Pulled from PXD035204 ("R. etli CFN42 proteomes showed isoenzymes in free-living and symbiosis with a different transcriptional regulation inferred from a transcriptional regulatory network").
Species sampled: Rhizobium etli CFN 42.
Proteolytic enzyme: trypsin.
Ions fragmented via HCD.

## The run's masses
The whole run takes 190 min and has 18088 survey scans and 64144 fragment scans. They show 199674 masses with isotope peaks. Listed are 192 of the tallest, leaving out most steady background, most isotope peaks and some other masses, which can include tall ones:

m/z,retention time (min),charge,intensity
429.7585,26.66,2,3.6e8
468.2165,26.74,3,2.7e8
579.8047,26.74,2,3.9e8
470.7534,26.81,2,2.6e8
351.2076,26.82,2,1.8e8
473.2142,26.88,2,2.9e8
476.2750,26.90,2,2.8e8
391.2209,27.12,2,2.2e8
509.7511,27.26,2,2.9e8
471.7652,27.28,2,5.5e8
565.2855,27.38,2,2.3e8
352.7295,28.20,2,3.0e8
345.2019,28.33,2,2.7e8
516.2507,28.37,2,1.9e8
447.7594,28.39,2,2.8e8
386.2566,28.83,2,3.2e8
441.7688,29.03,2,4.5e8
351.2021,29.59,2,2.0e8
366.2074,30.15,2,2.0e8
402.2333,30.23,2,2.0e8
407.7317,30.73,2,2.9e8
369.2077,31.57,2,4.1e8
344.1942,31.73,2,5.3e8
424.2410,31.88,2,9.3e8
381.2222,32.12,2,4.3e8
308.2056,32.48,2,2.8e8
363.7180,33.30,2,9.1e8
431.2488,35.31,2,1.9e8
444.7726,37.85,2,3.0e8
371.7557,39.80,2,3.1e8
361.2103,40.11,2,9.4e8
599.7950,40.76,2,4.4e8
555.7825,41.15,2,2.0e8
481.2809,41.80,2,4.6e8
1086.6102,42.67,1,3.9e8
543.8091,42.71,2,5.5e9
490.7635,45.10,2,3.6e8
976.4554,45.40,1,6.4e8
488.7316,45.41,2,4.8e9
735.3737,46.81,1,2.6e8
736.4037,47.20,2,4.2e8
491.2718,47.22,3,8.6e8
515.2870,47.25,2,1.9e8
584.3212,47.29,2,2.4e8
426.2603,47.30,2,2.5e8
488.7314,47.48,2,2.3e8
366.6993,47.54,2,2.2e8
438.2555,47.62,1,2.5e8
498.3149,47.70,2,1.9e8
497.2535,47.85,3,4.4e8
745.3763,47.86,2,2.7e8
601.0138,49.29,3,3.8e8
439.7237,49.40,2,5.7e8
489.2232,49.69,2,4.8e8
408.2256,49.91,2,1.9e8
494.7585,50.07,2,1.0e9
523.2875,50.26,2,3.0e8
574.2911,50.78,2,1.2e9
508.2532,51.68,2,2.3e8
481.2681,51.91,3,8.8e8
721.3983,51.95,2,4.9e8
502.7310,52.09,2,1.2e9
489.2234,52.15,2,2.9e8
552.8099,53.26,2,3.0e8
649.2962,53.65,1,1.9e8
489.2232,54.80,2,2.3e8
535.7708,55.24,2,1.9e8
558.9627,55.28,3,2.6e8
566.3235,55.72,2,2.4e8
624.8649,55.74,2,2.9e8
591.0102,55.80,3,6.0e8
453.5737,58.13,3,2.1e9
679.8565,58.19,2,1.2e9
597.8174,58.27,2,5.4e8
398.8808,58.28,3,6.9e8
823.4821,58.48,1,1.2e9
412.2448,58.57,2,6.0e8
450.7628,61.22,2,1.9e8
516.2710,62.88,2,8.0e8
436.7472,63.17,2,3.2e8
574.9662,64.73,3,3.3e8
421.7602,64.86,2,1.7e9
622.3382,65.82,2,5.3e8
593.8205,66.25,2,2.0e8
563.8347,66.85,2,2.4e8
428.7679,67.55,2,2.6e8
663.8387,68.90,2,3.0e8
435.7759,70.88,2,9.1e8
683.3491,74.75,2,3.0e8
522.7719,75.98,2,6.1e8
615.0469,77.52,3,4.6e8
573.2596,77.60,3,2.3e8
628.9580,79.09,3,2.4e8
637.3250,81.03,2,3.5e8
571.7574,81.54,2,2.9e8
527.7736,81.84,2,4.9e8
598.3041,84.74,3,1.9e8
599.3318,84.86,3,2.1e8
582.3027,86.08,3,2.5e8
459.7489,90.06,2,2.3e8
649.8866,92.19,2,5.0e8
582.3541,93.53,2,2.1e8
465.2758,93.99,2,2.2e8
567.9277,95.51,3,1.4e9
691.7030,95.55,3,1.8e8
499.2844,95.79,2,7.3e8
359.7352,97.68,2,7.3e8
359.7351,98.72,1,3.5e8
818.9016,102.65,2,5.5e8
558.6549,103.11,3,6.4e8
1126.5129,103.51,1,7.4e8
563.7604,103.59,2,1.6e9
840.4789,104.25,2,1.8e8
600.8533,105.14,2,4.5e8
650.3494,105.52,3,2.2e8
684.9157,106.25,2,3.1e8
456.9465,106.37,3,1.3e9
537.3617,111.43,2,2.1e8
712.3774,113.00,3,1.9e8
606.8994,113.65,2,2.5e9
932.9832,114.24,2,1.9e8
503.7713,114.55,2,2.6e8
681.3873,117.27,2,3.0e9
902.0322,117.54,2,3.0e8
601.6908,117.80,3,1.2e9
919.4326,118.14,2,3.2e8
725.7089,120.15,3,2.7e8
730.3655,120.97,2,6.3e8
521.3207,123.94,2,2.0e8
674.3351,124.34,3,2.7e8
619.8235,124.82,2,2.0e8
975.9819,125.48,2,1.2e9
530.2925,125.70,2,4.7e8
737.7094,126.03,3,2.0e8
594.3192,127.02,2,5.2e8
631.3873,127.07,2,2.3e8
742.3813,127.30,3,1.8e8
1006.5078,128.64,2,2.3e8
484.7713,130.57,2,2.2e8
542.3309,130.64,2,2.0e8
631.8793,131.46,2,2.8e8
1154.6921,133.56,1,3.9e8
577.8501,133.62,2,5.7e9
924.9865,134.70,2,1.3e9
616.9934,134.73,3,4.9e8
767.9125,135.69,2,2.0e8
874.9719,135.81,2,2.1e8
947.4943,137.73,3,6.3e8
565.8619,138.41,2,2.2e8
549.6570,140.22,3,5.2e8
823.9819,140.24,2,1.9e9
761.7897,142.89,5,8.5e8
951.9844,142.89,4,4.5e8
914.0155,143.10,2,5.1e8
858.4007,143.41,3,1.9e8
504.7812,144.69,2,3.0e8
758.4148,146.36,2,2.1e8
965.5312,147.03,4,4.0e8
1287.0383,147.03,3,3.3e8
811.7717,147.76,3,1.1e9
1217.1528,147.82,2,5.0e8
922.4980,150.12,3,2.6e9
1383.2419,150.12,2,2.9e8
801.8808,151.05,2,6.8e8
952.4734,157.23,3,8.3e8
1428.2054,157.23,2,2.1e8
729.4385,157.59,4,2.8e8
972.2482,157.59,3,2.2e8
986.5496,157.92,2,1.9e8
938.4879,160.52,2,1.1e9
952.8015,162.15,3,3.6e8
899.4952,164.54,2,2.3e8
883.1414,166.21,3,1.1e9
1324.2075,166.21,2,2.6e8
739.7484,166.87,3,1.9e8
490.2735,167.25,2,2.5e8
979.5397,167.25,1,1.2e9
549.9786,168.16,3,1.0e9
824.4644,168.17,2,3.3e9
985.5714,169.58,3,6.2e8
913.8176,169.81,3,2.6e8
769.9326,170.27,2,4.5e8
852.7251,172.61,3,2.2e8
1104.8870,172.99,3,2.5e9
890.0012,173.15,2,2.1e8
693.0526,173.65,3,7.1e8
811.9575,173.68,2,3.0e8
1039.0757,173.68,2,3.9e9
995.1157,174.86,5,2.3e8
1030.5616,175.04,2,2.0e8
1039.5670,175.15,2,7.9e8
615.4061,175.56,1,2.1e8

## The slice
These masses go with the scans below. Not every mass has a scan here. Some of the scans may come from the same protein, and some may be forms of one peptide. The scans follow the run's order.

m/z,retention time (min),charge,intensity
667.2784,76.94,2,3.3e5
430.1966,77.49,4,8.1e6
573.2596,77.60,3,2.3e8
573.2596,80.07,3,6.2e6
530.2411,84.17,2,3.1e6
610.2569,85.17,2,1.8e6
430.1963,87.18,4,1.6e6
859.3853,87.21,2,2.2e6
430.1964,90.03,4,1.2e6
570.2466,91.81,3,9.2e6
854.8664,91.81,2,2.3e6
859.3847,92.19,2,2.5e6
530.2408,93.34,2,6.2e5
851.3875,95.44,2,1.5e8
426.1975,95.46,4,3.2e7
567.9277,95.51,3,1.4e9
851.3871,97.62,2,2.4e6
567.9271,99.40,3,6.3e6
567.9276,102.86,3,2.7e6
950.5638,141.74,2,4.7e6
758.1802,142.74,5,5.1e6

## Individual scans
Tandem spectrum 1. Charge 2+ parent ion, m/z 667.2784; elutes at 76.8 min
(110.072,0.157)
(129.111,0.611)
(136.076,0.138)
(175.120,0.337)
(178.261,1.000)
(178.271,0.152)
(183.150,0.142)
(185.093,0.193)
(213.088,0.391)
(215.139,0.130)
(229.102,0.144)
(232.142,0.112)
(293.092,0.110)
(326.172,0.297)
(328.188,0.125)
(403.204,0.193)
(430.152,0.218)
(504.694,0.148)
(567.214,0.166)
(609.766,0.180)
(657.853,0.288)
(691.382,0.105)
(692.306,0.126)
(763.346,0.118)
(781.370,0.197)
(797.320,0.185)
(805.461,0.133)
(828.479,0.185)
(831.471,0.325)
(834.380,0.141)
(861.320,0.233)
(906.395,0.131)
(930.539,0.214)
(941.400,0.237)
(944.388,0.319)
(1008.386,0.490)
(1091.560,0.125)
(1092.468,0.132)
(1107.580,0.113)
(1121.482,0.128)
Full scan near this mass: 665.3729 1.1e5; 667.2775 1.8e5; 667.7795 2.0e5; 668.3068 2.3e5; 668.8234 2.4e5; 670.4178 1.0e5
Interpreted peaks:
* 110.07 = H immonium
* 185.09 = a2
* 213.09 = b2
* 293.09 = y2
* 326.17 = b3
* 430.15 = y3
* 504.69 = y7++
* 567.21 = y4
* 609.77 = y9++
* 797.32 = y6-CH4SO
* 861.32 = y6
* 944.39 = y7-CH4SO
* 1008.39 = y7
Best hit: DPIFFM[Oxidation]HHC[Carbamidomethyl]N
Est. probability: 99%

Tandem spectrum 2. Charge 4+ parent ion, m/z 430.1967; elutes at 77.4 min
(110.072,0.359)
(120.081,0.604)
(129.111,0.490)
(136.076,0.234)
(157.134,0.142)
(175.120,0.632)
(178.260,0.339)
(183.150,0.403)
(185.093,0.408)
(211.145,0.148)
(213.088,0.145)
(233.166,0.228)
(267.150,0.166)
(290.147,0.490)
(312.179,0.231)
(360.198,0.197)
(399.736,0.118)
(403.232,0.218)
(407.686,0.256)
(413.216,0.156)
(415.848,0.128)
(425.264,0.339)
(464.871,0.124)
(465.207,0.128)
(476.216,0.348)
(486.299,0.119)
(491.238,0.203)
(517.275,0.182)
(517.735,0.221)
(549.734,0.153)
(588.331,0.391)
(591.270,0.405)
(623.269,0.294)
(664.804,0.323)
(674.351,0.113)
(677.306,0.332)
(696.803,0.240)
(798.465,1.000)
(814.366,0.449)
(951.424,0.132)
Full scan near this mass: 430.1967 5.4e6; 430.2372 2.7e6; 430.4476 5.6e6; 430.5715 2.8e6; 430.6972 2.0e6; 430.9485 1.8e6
Compared with scan 1, the neutral mass is about 384.22 Da heavier. The peaks in common include that scan's b2. Shifted by that mass, divided by the ion's charge: scan 1's y2 to 677.31 (y5 here), y3 to 814.37 (y6 here), y4 to 951.42 (y7 here), y7++ to 696.80 (y10++ here).
Interpreted peaks:
* 110.07 = H immonium
* 120.08 = F immonium
* 175.12 = y1
* 183.15 = int(PI-CO)
* 185.09 = a2
* 211.15 = int(PI)
* 213.09 = b2
* 290.15 = y2
* 403.23 = y3
* 407.69 = y6++
* 415.85 = y9+++
* 464.87 = y10+++
* 465.21 = y10+++ 13C
* 476.22 = y7++
* 517.28 = y4
* 517.74 = y8-CH4SO++
* 549.73 = y8++
* 591.27 = y9-CH4SO++
* 623.27 = y9++
* 664.80 = y10-CH4SO++
* 677.31 = y5
* 696.80 = y10++
* 814.37 = y6
* 951.42 = y7
Best hit: DPIFFM[Oxidation]HHC[Carbamidomethyl]NIDR
Est. probability: 99%

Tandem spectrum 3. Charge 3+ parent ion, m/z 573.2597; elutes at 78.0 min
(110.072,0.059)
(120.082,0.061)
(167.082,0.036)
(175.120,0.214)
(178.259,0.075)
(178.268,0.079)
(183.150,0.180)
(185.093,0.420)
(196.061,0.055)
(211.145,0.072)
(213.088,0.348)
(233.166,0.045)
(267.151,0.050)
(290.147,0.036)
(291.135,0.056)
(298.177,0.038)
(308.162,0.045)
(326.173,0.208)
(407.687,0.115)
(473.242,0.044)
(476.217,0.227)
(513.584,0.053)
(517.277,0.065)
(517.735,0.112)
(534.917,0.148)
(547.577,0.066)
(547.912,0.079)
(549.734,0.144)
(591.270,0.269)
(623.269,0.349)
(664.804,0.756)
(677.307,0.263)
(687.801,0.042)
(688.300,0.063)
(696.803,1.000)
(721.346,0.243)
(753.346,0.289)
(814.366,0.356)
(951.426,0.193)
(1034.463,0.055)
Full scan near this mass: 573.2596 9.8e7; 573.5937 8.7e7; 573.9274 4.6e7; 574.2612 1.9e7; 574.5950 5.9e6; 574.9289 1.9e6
Same neutral mass as scan 2, at another charge. Shared peaks include scan 2's y5, y6, y6++, y7, y7++, y8++, y9++ and y10++.
Interpreted peaks:
* 110.07 = H immonium
* 120.08 = F immonium
* 175.12 = y1
* 183.15 = int(PI-CO)
* 185.09 = a2
* 211.15 = int(PI)
* 213.09 = b2
* 290.15 = y2
* 298.18 = a3
* 308.16 = b3-H2O
* 326.17 = b3
* 407.69 = y6++
* 473.24 = b4
* 476.22 = y7++
* 517.28 = y4
* 517.74 = y8-CH4SO++
* 534.92 = y12+++
* 549.73 = y8++
* 591.27 = y9-CH4SO++
* 623.27 = y9++
* 664.80 = y10-CH4SO++
* 677.31 = y5
* 687.80 = y10-H2O++
* 688.30 = y10-H2O++ 13C
* 696.80 = y10++
* 721.35 = y11-CH4SO++
* 753.35 = y11++
* 814.37 = y6
* 951.43 = y7
* 1034.46 = y8-CH4SO
Best hit: DPIFFM[Oxidation]HHC[Carbamidomethyl]NIDR
Est. probability: 99%

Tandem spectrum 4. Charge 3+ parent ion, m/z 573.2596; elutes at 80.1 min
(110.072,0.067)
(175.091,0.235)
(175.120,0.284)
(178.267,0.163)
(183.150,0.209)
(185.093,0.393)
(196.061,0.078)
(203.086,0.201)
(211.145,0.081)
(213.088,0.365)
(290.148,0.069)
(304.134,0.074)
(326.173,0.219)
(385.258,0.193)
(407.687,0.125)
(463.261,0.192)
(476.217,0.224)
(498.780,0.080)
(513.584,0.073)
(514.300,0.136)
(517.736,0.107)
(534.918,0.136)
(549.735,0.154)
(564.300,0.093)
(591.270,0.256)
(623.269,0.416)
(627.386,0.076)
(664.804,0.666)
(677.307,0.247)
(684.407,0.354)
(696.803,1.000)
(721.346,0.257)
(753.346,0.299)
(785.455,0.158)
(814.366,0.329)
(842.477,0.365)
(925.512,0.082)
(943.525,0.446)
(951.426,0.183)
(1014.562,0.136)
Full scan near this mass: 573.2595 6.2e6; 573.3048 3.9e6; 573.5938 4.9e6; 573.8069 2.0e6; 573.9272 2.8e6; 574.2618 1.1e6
The same precursor as scan 3, but 2 min later. Shared peaks include scan 3's y6++, y7, y7++, y8++, y9++, y10++, y11++ and y12+++.
Interpreted peaks:
* 110.07 = H immonium
* 175.12 = y1
* 183.15 = int(PI-CO)
* 185.09 = a2
* 211.15 = int(PI)
* 213.09 = b2
* 290.15 = y2
* 326.17 = b3
* 407.69 = y6++
* 476.22 = y7++
* 517.74 = y8-CH4SO++
* 534.92 = y12+++
* 549.74 = y8++
* 591.27 = y9-CH4SO++
* 623.27 = y9++
* 664.80 = y10-CH4SO++
* 677.31 = y5
* 696.80 = y10++
* 721.35 = y11-CH4SO++
* 753.35 = y11++
* 814.37 = y6
* 951.43 = y7
Best hit: DPIFFM[Oxidation]HHC[Carbamidomethyl]NIDR
Est. probability: 99%

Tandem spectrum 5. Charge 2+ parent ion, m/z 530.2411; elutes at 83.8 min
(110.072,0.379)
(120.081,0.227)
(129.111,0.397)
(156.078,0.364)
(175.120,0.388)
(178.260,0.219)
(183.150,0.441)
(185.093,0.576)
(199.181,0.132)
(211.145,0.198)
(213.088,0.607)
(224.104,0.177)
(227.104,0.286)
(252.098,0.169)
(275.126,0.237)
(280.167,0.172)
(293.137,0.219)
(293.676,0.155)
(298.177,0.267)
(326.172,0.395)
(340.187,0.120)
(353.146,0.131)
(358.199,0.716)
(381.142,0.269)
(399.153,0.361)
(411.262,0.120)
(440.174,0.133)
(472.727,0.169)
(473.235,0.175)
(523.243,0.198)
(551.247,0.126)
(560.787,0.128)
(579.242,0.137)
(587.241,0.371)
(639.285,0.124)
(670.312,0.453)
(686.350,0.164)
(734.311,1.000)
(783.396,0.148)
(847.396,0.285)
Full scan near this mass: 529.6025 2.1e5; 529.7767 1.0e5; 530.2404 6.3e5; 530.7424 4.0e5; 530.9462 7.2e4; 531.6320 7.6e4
Against scan 1, the neutral mass is about 274.07 Da lighter. Recurring here: that scan's b2 and b3. Shifted by that mass, divided by the ion's charge: scan 1's y3 to 156.08 (y1 here), y4 to 293.14 (y2 here), y6 to 587.24 (y4 here), y7 to 734.31 (y5 here), y9++ to 472.73 (y7++ here).
Interpreted peaks:
* 110.07 = H immonium
* 120.08 = F immonium
* 156.08 = y1
* 183.15 = int(PI-CO)
* 185.09 = a2
* 211.15 = int(PI)
* 213.09 = b2
* 275.13 = y2-H2O
* 293.14 = y2
* 298.18 = a3
* 326.17 = b3
* 440.17 = y3
* 472.73 = y7++
* 523.24 = y4-CH4SO
* 579.24 = int(FFM[Oxidation]H)
* 587.24 = y4
* 670.31 = y5-CH4SO
* 734.31 = y5
* 783.40 = y6-CH4SO
* 847.40 = y6
Best hit: DPIFFM[Oxidation]HH
Est. probability: 99%

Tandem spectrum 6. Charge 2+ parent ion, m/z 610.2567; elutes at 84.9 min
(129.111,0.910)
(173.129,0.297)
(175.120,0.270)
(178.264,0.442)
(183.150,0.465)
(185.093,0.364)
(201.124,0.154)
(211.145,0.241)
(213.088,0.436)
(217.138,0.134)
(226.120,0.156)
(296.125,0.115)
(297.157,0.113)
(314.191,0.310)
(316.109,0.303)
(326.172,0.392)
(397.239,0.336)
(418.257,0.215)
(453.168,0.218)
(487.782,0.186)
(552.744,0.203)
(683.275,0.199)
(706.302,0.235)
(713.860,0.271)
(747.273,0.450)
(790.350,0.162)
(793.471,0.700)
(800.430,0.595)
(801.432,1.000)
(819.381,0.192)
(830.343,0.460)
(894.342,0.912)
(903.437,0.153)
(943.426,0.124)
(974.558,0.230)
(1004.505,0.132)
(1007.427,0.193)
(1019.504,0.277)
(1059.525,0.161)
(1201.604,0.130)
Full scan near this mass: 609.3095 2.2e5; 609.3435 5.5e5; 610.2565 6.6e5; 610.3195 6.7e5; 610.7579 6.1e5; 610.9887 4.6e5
Compared with scan 1, the neutral mass is about 114.04 Da lighter. Shared peaks include that scan's b2 and b3. Moved by the same mass, divided by the ion's charge: scan 1's y3 to 316.11 (y2 here), y4 to 453.17 (y3 here), y6 to 747.27 (y5 here), y7 to 894.34 (y6 here), y9++ to 552.74 (y8++ here).
Interpreted peaks:
* 185.09 = a2
* 213.09 = b2
* 316.11 = y2
* 326.17 = b3
* 453.17 = y3
* 552.74 = y8++
* 683.28 = y5-CH4SO
* 747.27 = y5
* 830.34 = y6-CH4SO
* 894.34 = y6
* 943.43 = y7-CH4SO
* 1007.43 = y7
Best hit: DPIFFM[Oxidation]HHC[Carbamidomethyl]
Est. probability: 99%

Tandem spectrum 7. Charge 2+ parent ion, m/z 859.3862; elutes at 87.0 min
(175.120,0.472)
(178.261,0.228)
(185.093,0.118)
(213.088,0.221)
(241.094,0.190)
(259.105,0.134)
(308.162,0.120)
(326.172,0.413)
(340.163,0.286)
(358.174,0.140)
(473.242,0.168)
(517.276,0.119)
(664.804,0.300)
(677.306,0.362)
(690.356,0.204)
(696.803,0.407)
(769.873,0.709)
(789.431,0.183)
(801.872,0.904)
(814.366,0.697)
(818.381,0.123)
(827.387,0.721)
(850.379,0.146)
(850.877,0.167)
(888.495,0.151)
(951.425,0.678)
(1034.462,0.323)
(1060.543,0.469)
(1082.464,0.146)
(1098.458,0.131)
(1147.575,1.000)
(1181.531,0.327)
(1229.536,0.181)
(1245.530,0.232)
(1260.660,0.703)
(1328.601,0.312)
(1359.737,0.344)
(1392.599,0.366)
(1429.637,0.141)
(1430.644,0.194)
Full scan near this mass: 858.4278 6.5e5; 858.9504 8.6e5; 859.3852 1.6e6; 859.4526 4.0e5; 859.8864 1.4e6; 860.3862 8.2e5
The same neutral mass as scan 2, in a different charge state, but 10 min later. Shared peaks include scan 2's b2, y1, y4, y5, y6, y7 and y10++.
Interpreted peaks:
* 175.12 = y1
* 185.09 = a2
* 213.09 = b2
* 308.16 = b3-H2O
* 326.17 = b3
* 473.24 = b4
* 517.28 = y4
* 664.80 = y10-CH4SO++
* 677.31 = y5
* 696.80 = y10++
* 769.87 = y12-CH4SO++
* 801.87 = y12++
* 814.37 = y6
* 827.39 = p-CH4SO++
* 850.38 = p-H2O++
* 850.88 = p-NH3++
* 951.43 = y7
* 1034.46 = y8-CH4SO
* 1098.46 = y8
* 1181.53 = y9-CH4SO
* 1245.53 = y9
* 1328.60 = y10-CH4SO
* 1392.60 = y10
Best hit: DPIFFM[Oxidation]HHC[Carbamidomethyl]NIDR
Est. probability: 99%

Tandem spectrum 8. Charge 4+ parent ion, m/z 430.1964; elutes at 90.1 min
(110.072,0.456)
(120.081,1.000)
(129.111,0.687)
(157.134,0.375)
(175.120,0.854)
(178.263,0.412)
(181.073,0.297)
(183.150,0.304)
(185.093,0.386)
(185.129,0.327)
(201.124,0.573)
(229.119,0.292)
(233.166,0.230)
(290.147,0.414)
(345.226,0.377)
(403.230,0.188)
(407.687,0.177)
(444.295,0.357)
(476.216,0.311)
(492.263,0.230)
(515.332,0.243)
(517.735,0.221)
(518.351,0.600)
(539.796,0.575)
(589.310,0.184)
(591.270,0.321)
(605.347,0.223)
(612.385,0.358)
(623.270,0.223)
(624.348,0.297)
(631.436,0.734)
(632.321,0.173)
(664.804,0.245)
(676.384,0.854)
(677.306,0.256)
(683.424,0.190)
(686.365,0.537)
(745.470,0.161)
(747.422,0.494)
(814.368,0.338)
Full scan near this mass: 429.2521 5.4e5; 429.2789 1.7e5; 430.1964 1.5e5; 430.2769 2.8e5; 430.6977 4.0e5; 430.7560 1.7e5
Same neutral mass as scan 4, at another charge, but 10 min later. Recurring here: that scan's y1, y2, y5, y6, y6++, y7++ and y9++.
Interpreted peaks:
* 110.07 = H immonium
* 120.08 = F immonium
* 175.12 = y1
* 185.09 = a2
* 290.15 = y2
* 403.23 = y3
* 407.69 = y6++
* 476.22 = y7++
* 591.27 = y9-CH4SO++
* 623.27 = y9++
* 677.31 = y5
* 814.37 = y6
Best hit: DPIFFM[Oxidation]HHC[Carbamidomethyl]NIDR
Est. probability: 99%

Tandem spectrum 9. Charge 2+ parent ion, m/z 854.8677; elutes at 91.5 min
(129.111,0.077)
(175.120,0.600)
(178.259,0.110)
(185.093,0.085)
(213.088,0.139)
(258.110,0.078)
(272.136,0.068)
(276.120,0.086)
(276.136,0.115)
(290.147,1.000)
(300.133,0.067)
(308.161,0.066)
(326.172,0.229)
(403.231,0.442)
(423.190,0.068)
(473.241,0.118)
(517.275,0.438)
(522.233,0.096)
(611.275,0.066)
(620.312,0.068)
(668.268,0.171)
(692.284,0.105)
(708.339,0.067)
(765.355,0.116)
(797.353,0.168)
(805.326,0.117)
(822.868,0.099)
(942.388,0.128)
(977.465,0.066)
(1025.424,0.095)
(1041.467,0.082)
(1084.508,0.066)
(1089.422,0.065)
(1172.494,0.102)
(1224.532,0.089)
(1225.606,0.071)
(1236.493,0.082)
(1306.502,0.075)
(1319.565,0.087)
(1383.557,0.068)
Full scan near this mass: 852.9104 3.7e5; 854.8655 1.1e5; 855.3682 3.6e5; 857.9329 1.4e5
Compared with scan 8, this peptide measures about 9.04 Da lighter. Shared peaks include that scan's y1, y2 and y3. Shifted by that mass: that scan's y5 to 668.27, y6 to 805.33.
Interpreted peaks:
* 175.12 = y1
* 185.09 = a2
* 213.09 = b2
* 272.14 = y2-H2O
* 290.15 = y2
* 308.16 = b3-H2O
* 326.17 = b3
* 403.23 = y3
* 473.24 = b4
* 517.28 = y4
* 620.31 = b5
* 668.27 = y5
* 692.28 = y10++
* 765.36 = y12-CH4SO++
* 797.35 = y12++
* 805.33 = y6
* 822.87 = p-CH4SO++
* 942.39 = y7
* 977.47 = b8-CH4SO
* 1025.42 = y8-CH4SO
* 1041.47 = b8
* 1089.42 = y8
* 1172.49 = y9-CH4SO
* 1236.49 = y9
* 1306.50 = b10
* 1319.57 = y10-CH4SO
* 1383.56 = y10
Best hit: DPIFFM[Oxidation]HHC[Trioxidation]NIDR
Est. probability: 90%

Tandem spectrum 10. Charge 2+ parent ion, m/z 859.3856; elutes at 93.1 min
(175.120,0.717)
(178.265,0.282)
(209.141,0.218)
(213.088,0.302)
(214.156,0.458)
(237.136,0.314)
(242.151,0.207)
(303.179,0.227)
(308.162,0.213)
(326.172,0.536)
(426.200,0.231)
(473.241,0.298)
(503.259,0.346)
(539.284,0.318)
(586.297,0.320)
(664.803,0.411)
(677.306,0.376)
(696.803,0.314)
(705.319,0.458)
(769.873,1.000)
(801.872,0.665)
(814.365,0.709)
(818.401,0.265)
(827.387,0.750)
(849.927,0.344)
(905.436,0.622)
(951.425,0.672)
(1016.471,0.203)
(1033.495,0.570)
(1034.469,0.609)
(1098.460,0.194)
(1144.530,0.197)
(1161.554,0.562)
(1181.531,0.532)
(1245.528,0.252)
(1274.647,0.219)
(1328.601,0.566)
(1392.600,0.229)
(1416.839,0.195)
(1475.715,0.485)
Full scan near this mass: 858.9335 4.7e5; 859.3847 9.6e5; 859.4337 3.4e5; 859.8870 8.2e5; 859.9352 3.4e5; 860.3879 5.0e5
Same neutral mass as scan 8, in a different charge state, but 3 min later. The peaks in common include scan 8's y1, y5 and y6.
Interpreted peaks:
* 175.12 = y1
* 213.09 = b2
* 308.16 = b3-H2O
* 326.17 = b3
* 473.24 = b4
* 664.80 = y10-CH4SO++
* 677.31 = y5
* 696.80 = y10++
* 769.87 = y12-CH4SO++
* 801.87 = y12++
* 814.37 = y6
* 827.39 = p-CH4SO++
* 951.43 = y7
* 1034.47 = y8-CH4SO
* 1098.46 = y8
* 1181.53 = y9-CH4SO
* 1245.53 = y9
* 1328.60 = y10-CH4SO
* 1392.60 = y10
Best hit: DPIFFM[Oxidation]HHC[Carbamidomethyl]NIDR
Est. probability: 99%

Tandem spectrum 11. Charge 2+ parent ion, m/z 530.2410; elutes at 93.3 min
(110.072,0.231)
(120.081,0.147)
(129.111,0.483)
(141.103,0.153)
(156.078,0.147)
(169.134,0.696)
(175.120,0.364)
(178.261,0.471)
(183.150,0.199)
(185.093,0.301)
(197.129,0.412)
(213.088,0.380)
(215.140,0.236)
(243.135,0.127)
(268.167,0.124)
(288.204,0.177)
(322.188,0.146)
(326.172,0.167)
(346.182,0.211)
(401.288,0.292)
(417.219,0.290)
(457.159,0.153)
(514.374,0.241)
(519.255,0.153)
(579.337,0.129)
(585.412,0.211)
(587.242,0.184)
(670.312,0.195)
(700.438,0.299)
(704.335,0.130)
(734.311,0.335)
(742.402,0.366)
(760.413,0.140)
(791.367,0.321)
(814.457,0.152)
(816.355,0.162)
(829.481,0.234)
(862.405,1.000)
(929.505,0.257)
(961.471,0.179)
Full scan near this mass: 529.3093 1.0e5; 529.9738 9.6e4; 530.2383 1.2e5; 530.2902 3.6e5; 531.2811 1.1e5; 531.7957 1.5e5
Same precursor as scan 5, but 10 min later. Shared peaks include scan 5's b2, b3, y1, y4 and y5.
Interpreted peaks:
* 110.07 = H immonium
* 120.08 = F immonium
* 156.08 = y1
* 185.09 = a2
* 213.09 = b2
* 326.17 = b3
* 587.24 = y4
* 670.31 = y5-CH4SO
* 734.31 = y5
Best hit: DPIFFM[Oxidation]HH
Est. probability: 55%
Competing matches: something else 45%

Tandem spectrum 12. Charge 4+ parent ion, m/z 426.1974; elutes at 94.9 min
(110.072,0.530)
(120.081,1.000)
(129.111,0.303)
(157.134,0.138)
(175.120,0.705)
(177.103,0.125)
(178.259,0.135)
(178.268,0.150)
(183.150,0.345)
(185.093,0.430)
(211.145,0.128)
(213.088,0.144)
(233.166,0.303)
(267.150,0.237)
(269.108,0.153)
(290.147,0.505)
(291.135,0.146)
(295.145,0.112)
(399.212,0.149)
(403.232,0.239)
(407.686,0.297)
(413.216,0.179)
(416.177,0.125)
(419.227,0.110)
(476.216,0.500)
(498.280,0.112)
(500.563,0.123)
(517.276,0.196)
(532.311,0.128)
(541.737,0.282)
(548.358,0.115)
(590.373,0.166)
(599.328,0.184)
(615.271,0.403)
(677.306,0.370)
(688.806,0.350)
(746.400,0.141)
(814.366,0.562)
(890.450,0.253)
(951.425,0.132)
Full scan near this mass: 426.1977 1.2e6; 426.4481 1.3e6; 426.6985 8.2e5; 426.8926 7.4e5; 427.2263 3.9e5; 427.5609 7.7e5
Compared with scan 8, the neutral mass is about 16.00 Da lighter. Recurring here: that scan's y1, y2, y3, y5, y6, y6++ and y7++. Moved by the same mass, divided by the ion's charge: scan 8's y9++ to 615.27.
Interpreted peaks:
* 110.07 = H immonium
* 120.08 = F immonium
* 175.12 = y1
* 183.15 = int(PI-CO)
* 185.09 = a2
* 211.15 = int(PI)
* 213.09 = b2
* 267.15 = int(FF-CO)
* 269.11 = int(MH)
* 290.15 = y2
* 295.15 = int(FF)
* 403.23 = y3
* 407.69 = y6++
* 416.18 = int(FMH)
* 476.22 = y7++
* 517.28 = y4
* 541.74 = y8++
* 615.27 = y9++
* 677.31 = y5
* 688.81 = y10++
* 814.37 = y6
* 951.43 = y7
Best hit: DPIFFMHHC[Carbamidomethyl]NIDR
Est. probability: 99%
Looks chimeric with: LAGFGSFTVSHR/3 at m/z 426.89, with y3 399.21, y4 498.28, y5 599.33, y6 746.40, y8 890.45

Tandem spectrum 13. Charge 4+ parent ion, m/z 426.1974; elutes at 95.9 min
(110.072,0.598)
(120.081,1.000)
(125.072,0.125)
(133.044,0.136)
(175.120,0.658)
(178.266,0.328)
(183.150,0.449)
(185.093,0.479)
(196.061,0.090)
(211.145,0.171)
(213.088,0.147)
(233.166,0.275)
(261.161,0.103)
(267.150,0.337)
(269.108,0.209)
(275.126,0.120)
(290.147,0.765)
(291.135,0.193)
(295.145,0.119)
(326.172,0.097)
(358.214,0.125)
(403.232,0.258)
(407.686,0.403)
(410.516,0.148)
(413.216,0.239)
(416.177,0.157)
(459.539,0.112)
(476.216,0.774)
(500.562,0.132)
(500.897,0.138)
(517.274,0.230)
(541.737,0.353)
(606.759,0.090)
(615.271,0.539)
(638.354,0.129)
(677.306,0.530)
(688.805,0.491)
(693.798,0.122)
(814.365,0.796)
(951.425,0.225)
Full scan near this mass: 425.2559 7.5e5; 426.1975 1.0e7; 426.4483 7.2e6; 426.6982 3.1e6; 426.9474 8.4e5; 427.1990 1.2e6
Same precursor as scan 12. Shared peaks include scan 12's y5, y6, y6++, y7, y7++, y8++, y9++ and y10++.
Interpreted peaks:
* 110.07 = H immonium
* 120.08 = F immonium
* 133.04 = C(cam) immonium
* 175.12 = y1
* 183.15 = int(PI-CO)
* 185.09 = a2
* 211.15 = int(PI)
* 213.09 = b2
* 233.17 = int(IF-CO)
* 261.16 = int(IF)
* 267.15 = int(FF-CO)
* 269.11 = int(MH)
* 275.13 = int(HH)
* 290.15 = y2
* 295.15 = int(FF)
* 326.17 = b3
* 358.21 = int(PIF)
* 403.23 = y3
* 407.69 = y6++
* 410.52 = y9+++
* 416.18 = int(FMH)
* 459.54 = y10+++
* 476.22 = y7++
* 517.27 = y4
* 541.74 = y8++
* 606.76 = y9-NH3++
* 615.27 = y9++
* 677.31 = y5
* 688.81 = y10++
* 814.37 = y6
* 951.43 = y7
Best hit: DPIFFMHHC[Carbamidomethyl]NIDR
Est. probability: 99%

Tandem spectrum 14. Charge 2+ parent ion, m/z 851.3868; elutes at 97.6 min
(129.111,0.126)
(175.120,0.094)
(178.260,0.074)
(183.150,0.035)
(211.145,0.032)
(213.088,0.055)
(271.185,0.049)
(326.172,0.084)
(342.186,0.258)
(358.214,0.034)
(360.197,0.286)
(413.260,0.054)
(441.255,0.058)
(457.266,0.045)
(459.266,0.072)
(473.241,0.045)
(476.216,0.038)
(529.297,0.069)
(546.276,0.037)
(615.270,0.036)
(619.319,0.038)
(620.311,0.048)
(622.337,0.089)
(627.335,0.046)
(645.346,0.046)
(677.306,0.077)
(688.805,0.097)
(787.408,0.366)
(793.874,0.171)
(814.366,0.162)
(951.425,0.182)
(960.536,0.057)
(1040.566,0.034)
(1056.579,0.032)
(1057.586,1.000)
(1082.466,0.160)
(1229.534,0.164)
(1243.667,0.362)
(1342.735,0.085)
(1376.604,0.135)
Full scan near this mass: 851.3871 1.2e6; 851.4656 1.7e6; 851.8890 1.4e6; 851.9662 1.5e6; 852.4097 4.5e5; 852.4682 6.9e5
The same neutral mass as scan 12, at another charge, but 3 min later. The peaks in common include scan 12's b2, y1, y5, y6, y7, y7++, y9++ and y10++.
Interpreted peaks:
* 175.12 = y1
* 213.09 = b2
* 326.17 = b3
* 358.21 = int(PIF)
* 473.24 = b4
* 476.22 = y7++
* 615.27 = y9++
* 620.31 = b5
* 677.31 = y5
* 688.81 = y10++
* 793.87 = y12++
* 814.37 = y6
* 951.43 = y7
* 1082.47 = y8
* 1229.53 = y9
* 1376.60 = y10
Best hit: DPIFFMHHC[Carbamidomethyl]NIDR
Est. probability: 99%

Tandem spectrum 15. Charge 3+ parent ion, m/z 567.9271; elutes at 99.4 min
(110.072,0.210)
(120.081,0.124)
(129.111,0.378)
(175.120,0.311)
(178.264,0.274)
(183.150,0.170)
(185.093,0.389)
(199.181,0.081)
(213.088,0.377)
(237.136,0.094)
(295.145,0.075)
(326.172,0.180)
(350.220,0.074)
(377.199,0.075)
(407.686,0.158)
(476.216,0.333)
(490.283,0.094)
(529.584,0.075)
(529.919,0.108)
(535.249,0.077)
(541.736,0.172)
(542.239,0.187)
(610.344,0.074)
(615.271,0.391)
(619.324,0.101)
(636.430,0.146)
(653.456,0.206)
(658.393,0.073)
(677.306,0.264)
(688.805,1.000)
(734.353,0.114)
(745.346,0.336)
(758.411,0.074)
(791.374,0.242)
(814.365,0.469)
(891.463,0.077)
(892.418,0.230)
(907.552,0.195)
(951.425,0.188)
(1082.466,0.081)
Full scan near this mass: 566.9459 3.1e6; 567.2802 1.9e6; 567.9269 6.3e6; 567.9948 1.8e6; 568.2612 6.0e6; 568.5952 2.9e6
Same neutral mass as scan 14, in a different charge state, but 2 min later. The peaks in common include that scan's y1, y5, y6, y7, y7++, y8, y9++ and y10++.
Interpreted peaks:
* 110.07 = H immonium
* 120.08 = F immonium
* 175.12 = y1
* 185.09 = a2
* 213.09 = b2
* 295.15 = int(FF)
* 326.17 = b3
* 407.69 = y6++
* 476.22 = y7++
* 529.58 = y12+++
* 529.92 = y12+++ 13C
* 541.74 = y8++
* 542.24 = y8++ 13C
* 615.27 = y9++
* 677.31 = y5
* 688.81 = y10++
* 745.35 = y11++
* 814.37 = y6
* 951.43 = y7
* 1082.47 = y8
Best hit: DPIFFMHHC[Carbamidomethyl]NIDR
Est. probability: 99%

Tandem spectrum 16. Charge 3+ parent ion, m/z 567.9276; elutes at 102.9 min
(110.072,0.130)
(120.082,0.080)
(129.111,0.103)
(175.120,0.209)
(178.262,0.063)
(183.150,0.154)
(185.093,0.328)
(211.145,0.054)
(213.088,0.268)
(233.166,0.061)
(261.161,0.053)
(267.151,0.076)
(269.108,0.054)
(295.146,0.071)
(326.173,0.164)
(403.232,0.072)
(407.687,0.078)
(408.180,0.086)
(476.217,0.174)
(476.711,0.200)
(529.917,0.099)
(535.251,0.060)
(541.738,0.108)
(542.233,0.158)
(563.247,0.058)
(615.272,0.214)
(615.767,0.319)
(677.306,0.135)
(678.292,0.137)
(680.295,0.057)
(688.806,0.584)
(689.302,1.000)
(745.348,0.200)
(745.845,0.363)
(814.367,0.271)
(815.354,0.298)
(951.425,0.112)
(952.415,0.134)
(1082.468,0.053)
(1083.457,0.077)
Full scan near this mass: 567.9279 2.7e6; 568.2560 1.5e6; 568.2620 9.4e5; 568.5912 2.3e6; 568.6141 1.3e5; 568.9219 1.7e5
The same neutral mass as scan 12, at another charge, but 8 min later. Recurring here: that scan's y5, y6, y6++, y7, y7++, y8++, y9++ and y10++.
Interpreted peaks:
* 110.07 = H immonium
* 120.08 = F immonium
* 175.12 = y1
* 183.15 = int(PI-CO)
* 185.09 = a2
* 211.15 = int(PI)
* 213.09 = b2
* 233.17 = int(IF-CO)
* 261.16 = int(IF)
* 267.15 = int(FF-CO)
* 269.11 = int(MH)
* 295.15 = int(FF)
* 326.17 = b3
* 403.23 = y3
* 407.69 = y6++
* 476.22 = y7++
* 541.74 = y8++
* 563.25 = int(FFMH)
* 615.27 = y9++
* 677.31 = y5
* 680.30 = y10-NH3++
* 688.81 = y10++
* 745.35 = y11++
* 814.37 = y6
* 951.43 = y7
* 1082.47 = y8
Best hit: DPIFFMHHC[Carbamidomethyl]NIDR
Est. probability: 99%

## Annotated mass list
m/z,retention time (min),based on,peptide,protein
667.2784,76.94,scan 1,DPIFFM[Oxidation]HHC[Carbamidomethyl]N,Monophenol monooxygenase protein (Q8KIL0)
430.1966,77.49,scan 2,DPIFFM[Oxidation]HHC[Carbamidomethyl]NIDR,Monophenol monooxygenase protein (Q8KIL0)
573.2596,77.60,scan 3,DPIFFM[Oxidation]HHC[Carbamidomethyl]NIDR,Monophenol monooxygenase protein (Q8KIL0)
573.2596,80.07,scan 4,DPIFFM[Oxidation]HHC[Carbamidomethyl]NIDR,Monophenol monooxygenase protein (Q8KIL0)
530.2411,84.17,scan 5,DPIFFM[Oxidation]HH,Monophenol monooxygenase protein (Q8KIL0)
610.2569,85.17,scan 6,DPIFFM[Oxidation]HHC[Carbamidomethyl],Monophenol monooxygenase protein (Q8KIL0)
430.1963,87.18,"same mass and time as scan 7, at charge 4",DPIFFM[Oxidation]HHC[Carbamidomethyl]NIDR,Monophenol monooxygenase protein (Q8KIL0)
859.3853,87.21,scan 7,DPIFFM[Oxidation]HHC[Carbamidomethyl]NIDR,Monophenol monooxygenase protein (Q8KIL0)
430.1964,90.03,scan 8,DPIFFM[Oxidation]HHC[Carbamidomethyl]NIDR,Monophenol monooxygenase protein (Q8KIL0)
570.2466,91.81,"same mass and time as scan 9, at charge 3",DPIFFM[Oxidation]HHC[Trioxidation]NIDR,Monophenol monooxygenase protein (Q8KIL0)
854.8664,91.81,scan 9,DPIFFM[Oxidation]HHC[Trioxidation]NIDR,Monophenol monooxygenase protein (Q8KIL0)
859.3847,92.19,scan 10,DPIFFM[Oxidation]HHC[Carbamidomethyl]NIDR,Monophenol monooxygenase protein (Q8KIL0)
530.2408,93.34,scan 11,DPIFFM[Oxidation]HH (uncertain),"Monophenol monooxygenase protein (Q8KIL0), if the peptide is right"
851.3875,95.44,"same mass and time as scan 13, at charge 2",DPIFFMHHC[Carbamidomethyl]NIDR,Monophenol monooxygenase protein (Q8KIL0)
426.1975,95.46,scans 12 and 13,DPIFFMHHC[Carbamidomethyl]NIDR,Monophenol monooxygenase protein (Q8KIL0)
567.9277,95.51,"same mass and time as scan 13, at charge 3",DPIFFMHHC[Carbamidomethyl]NIDR,Monophenol monooxygenase protein (Q8KIL0)
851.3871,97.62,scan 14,DPIFFMHHC[Carbamidomethyl]NIDR,Monophenol monooxygenase protein (Q8KIL0)
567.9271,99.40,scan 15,DPIFFMHHC[Carbamidomethyl]NIDR,Monophenol monooxygenase protein (Q8KIL0)
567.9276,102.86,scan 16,DPIFFMHHC[Carbamidomethyl]NIDR,Monophenol monooxygenase protein (Q8KIL0)
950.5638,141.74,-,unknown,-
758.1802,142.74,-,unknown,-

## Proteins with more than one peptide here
- Scans 1, 2, 3, 4, 5, 6, 7, 8, 9, 10, 12, 13, 14, 15 and 16: 4 peptides of Monophenol monooxygenase protein (RHE_PD00076, Q8KIL0). These scans cover residues 341-353 of its 609 residues. Scan 11 may belong here too.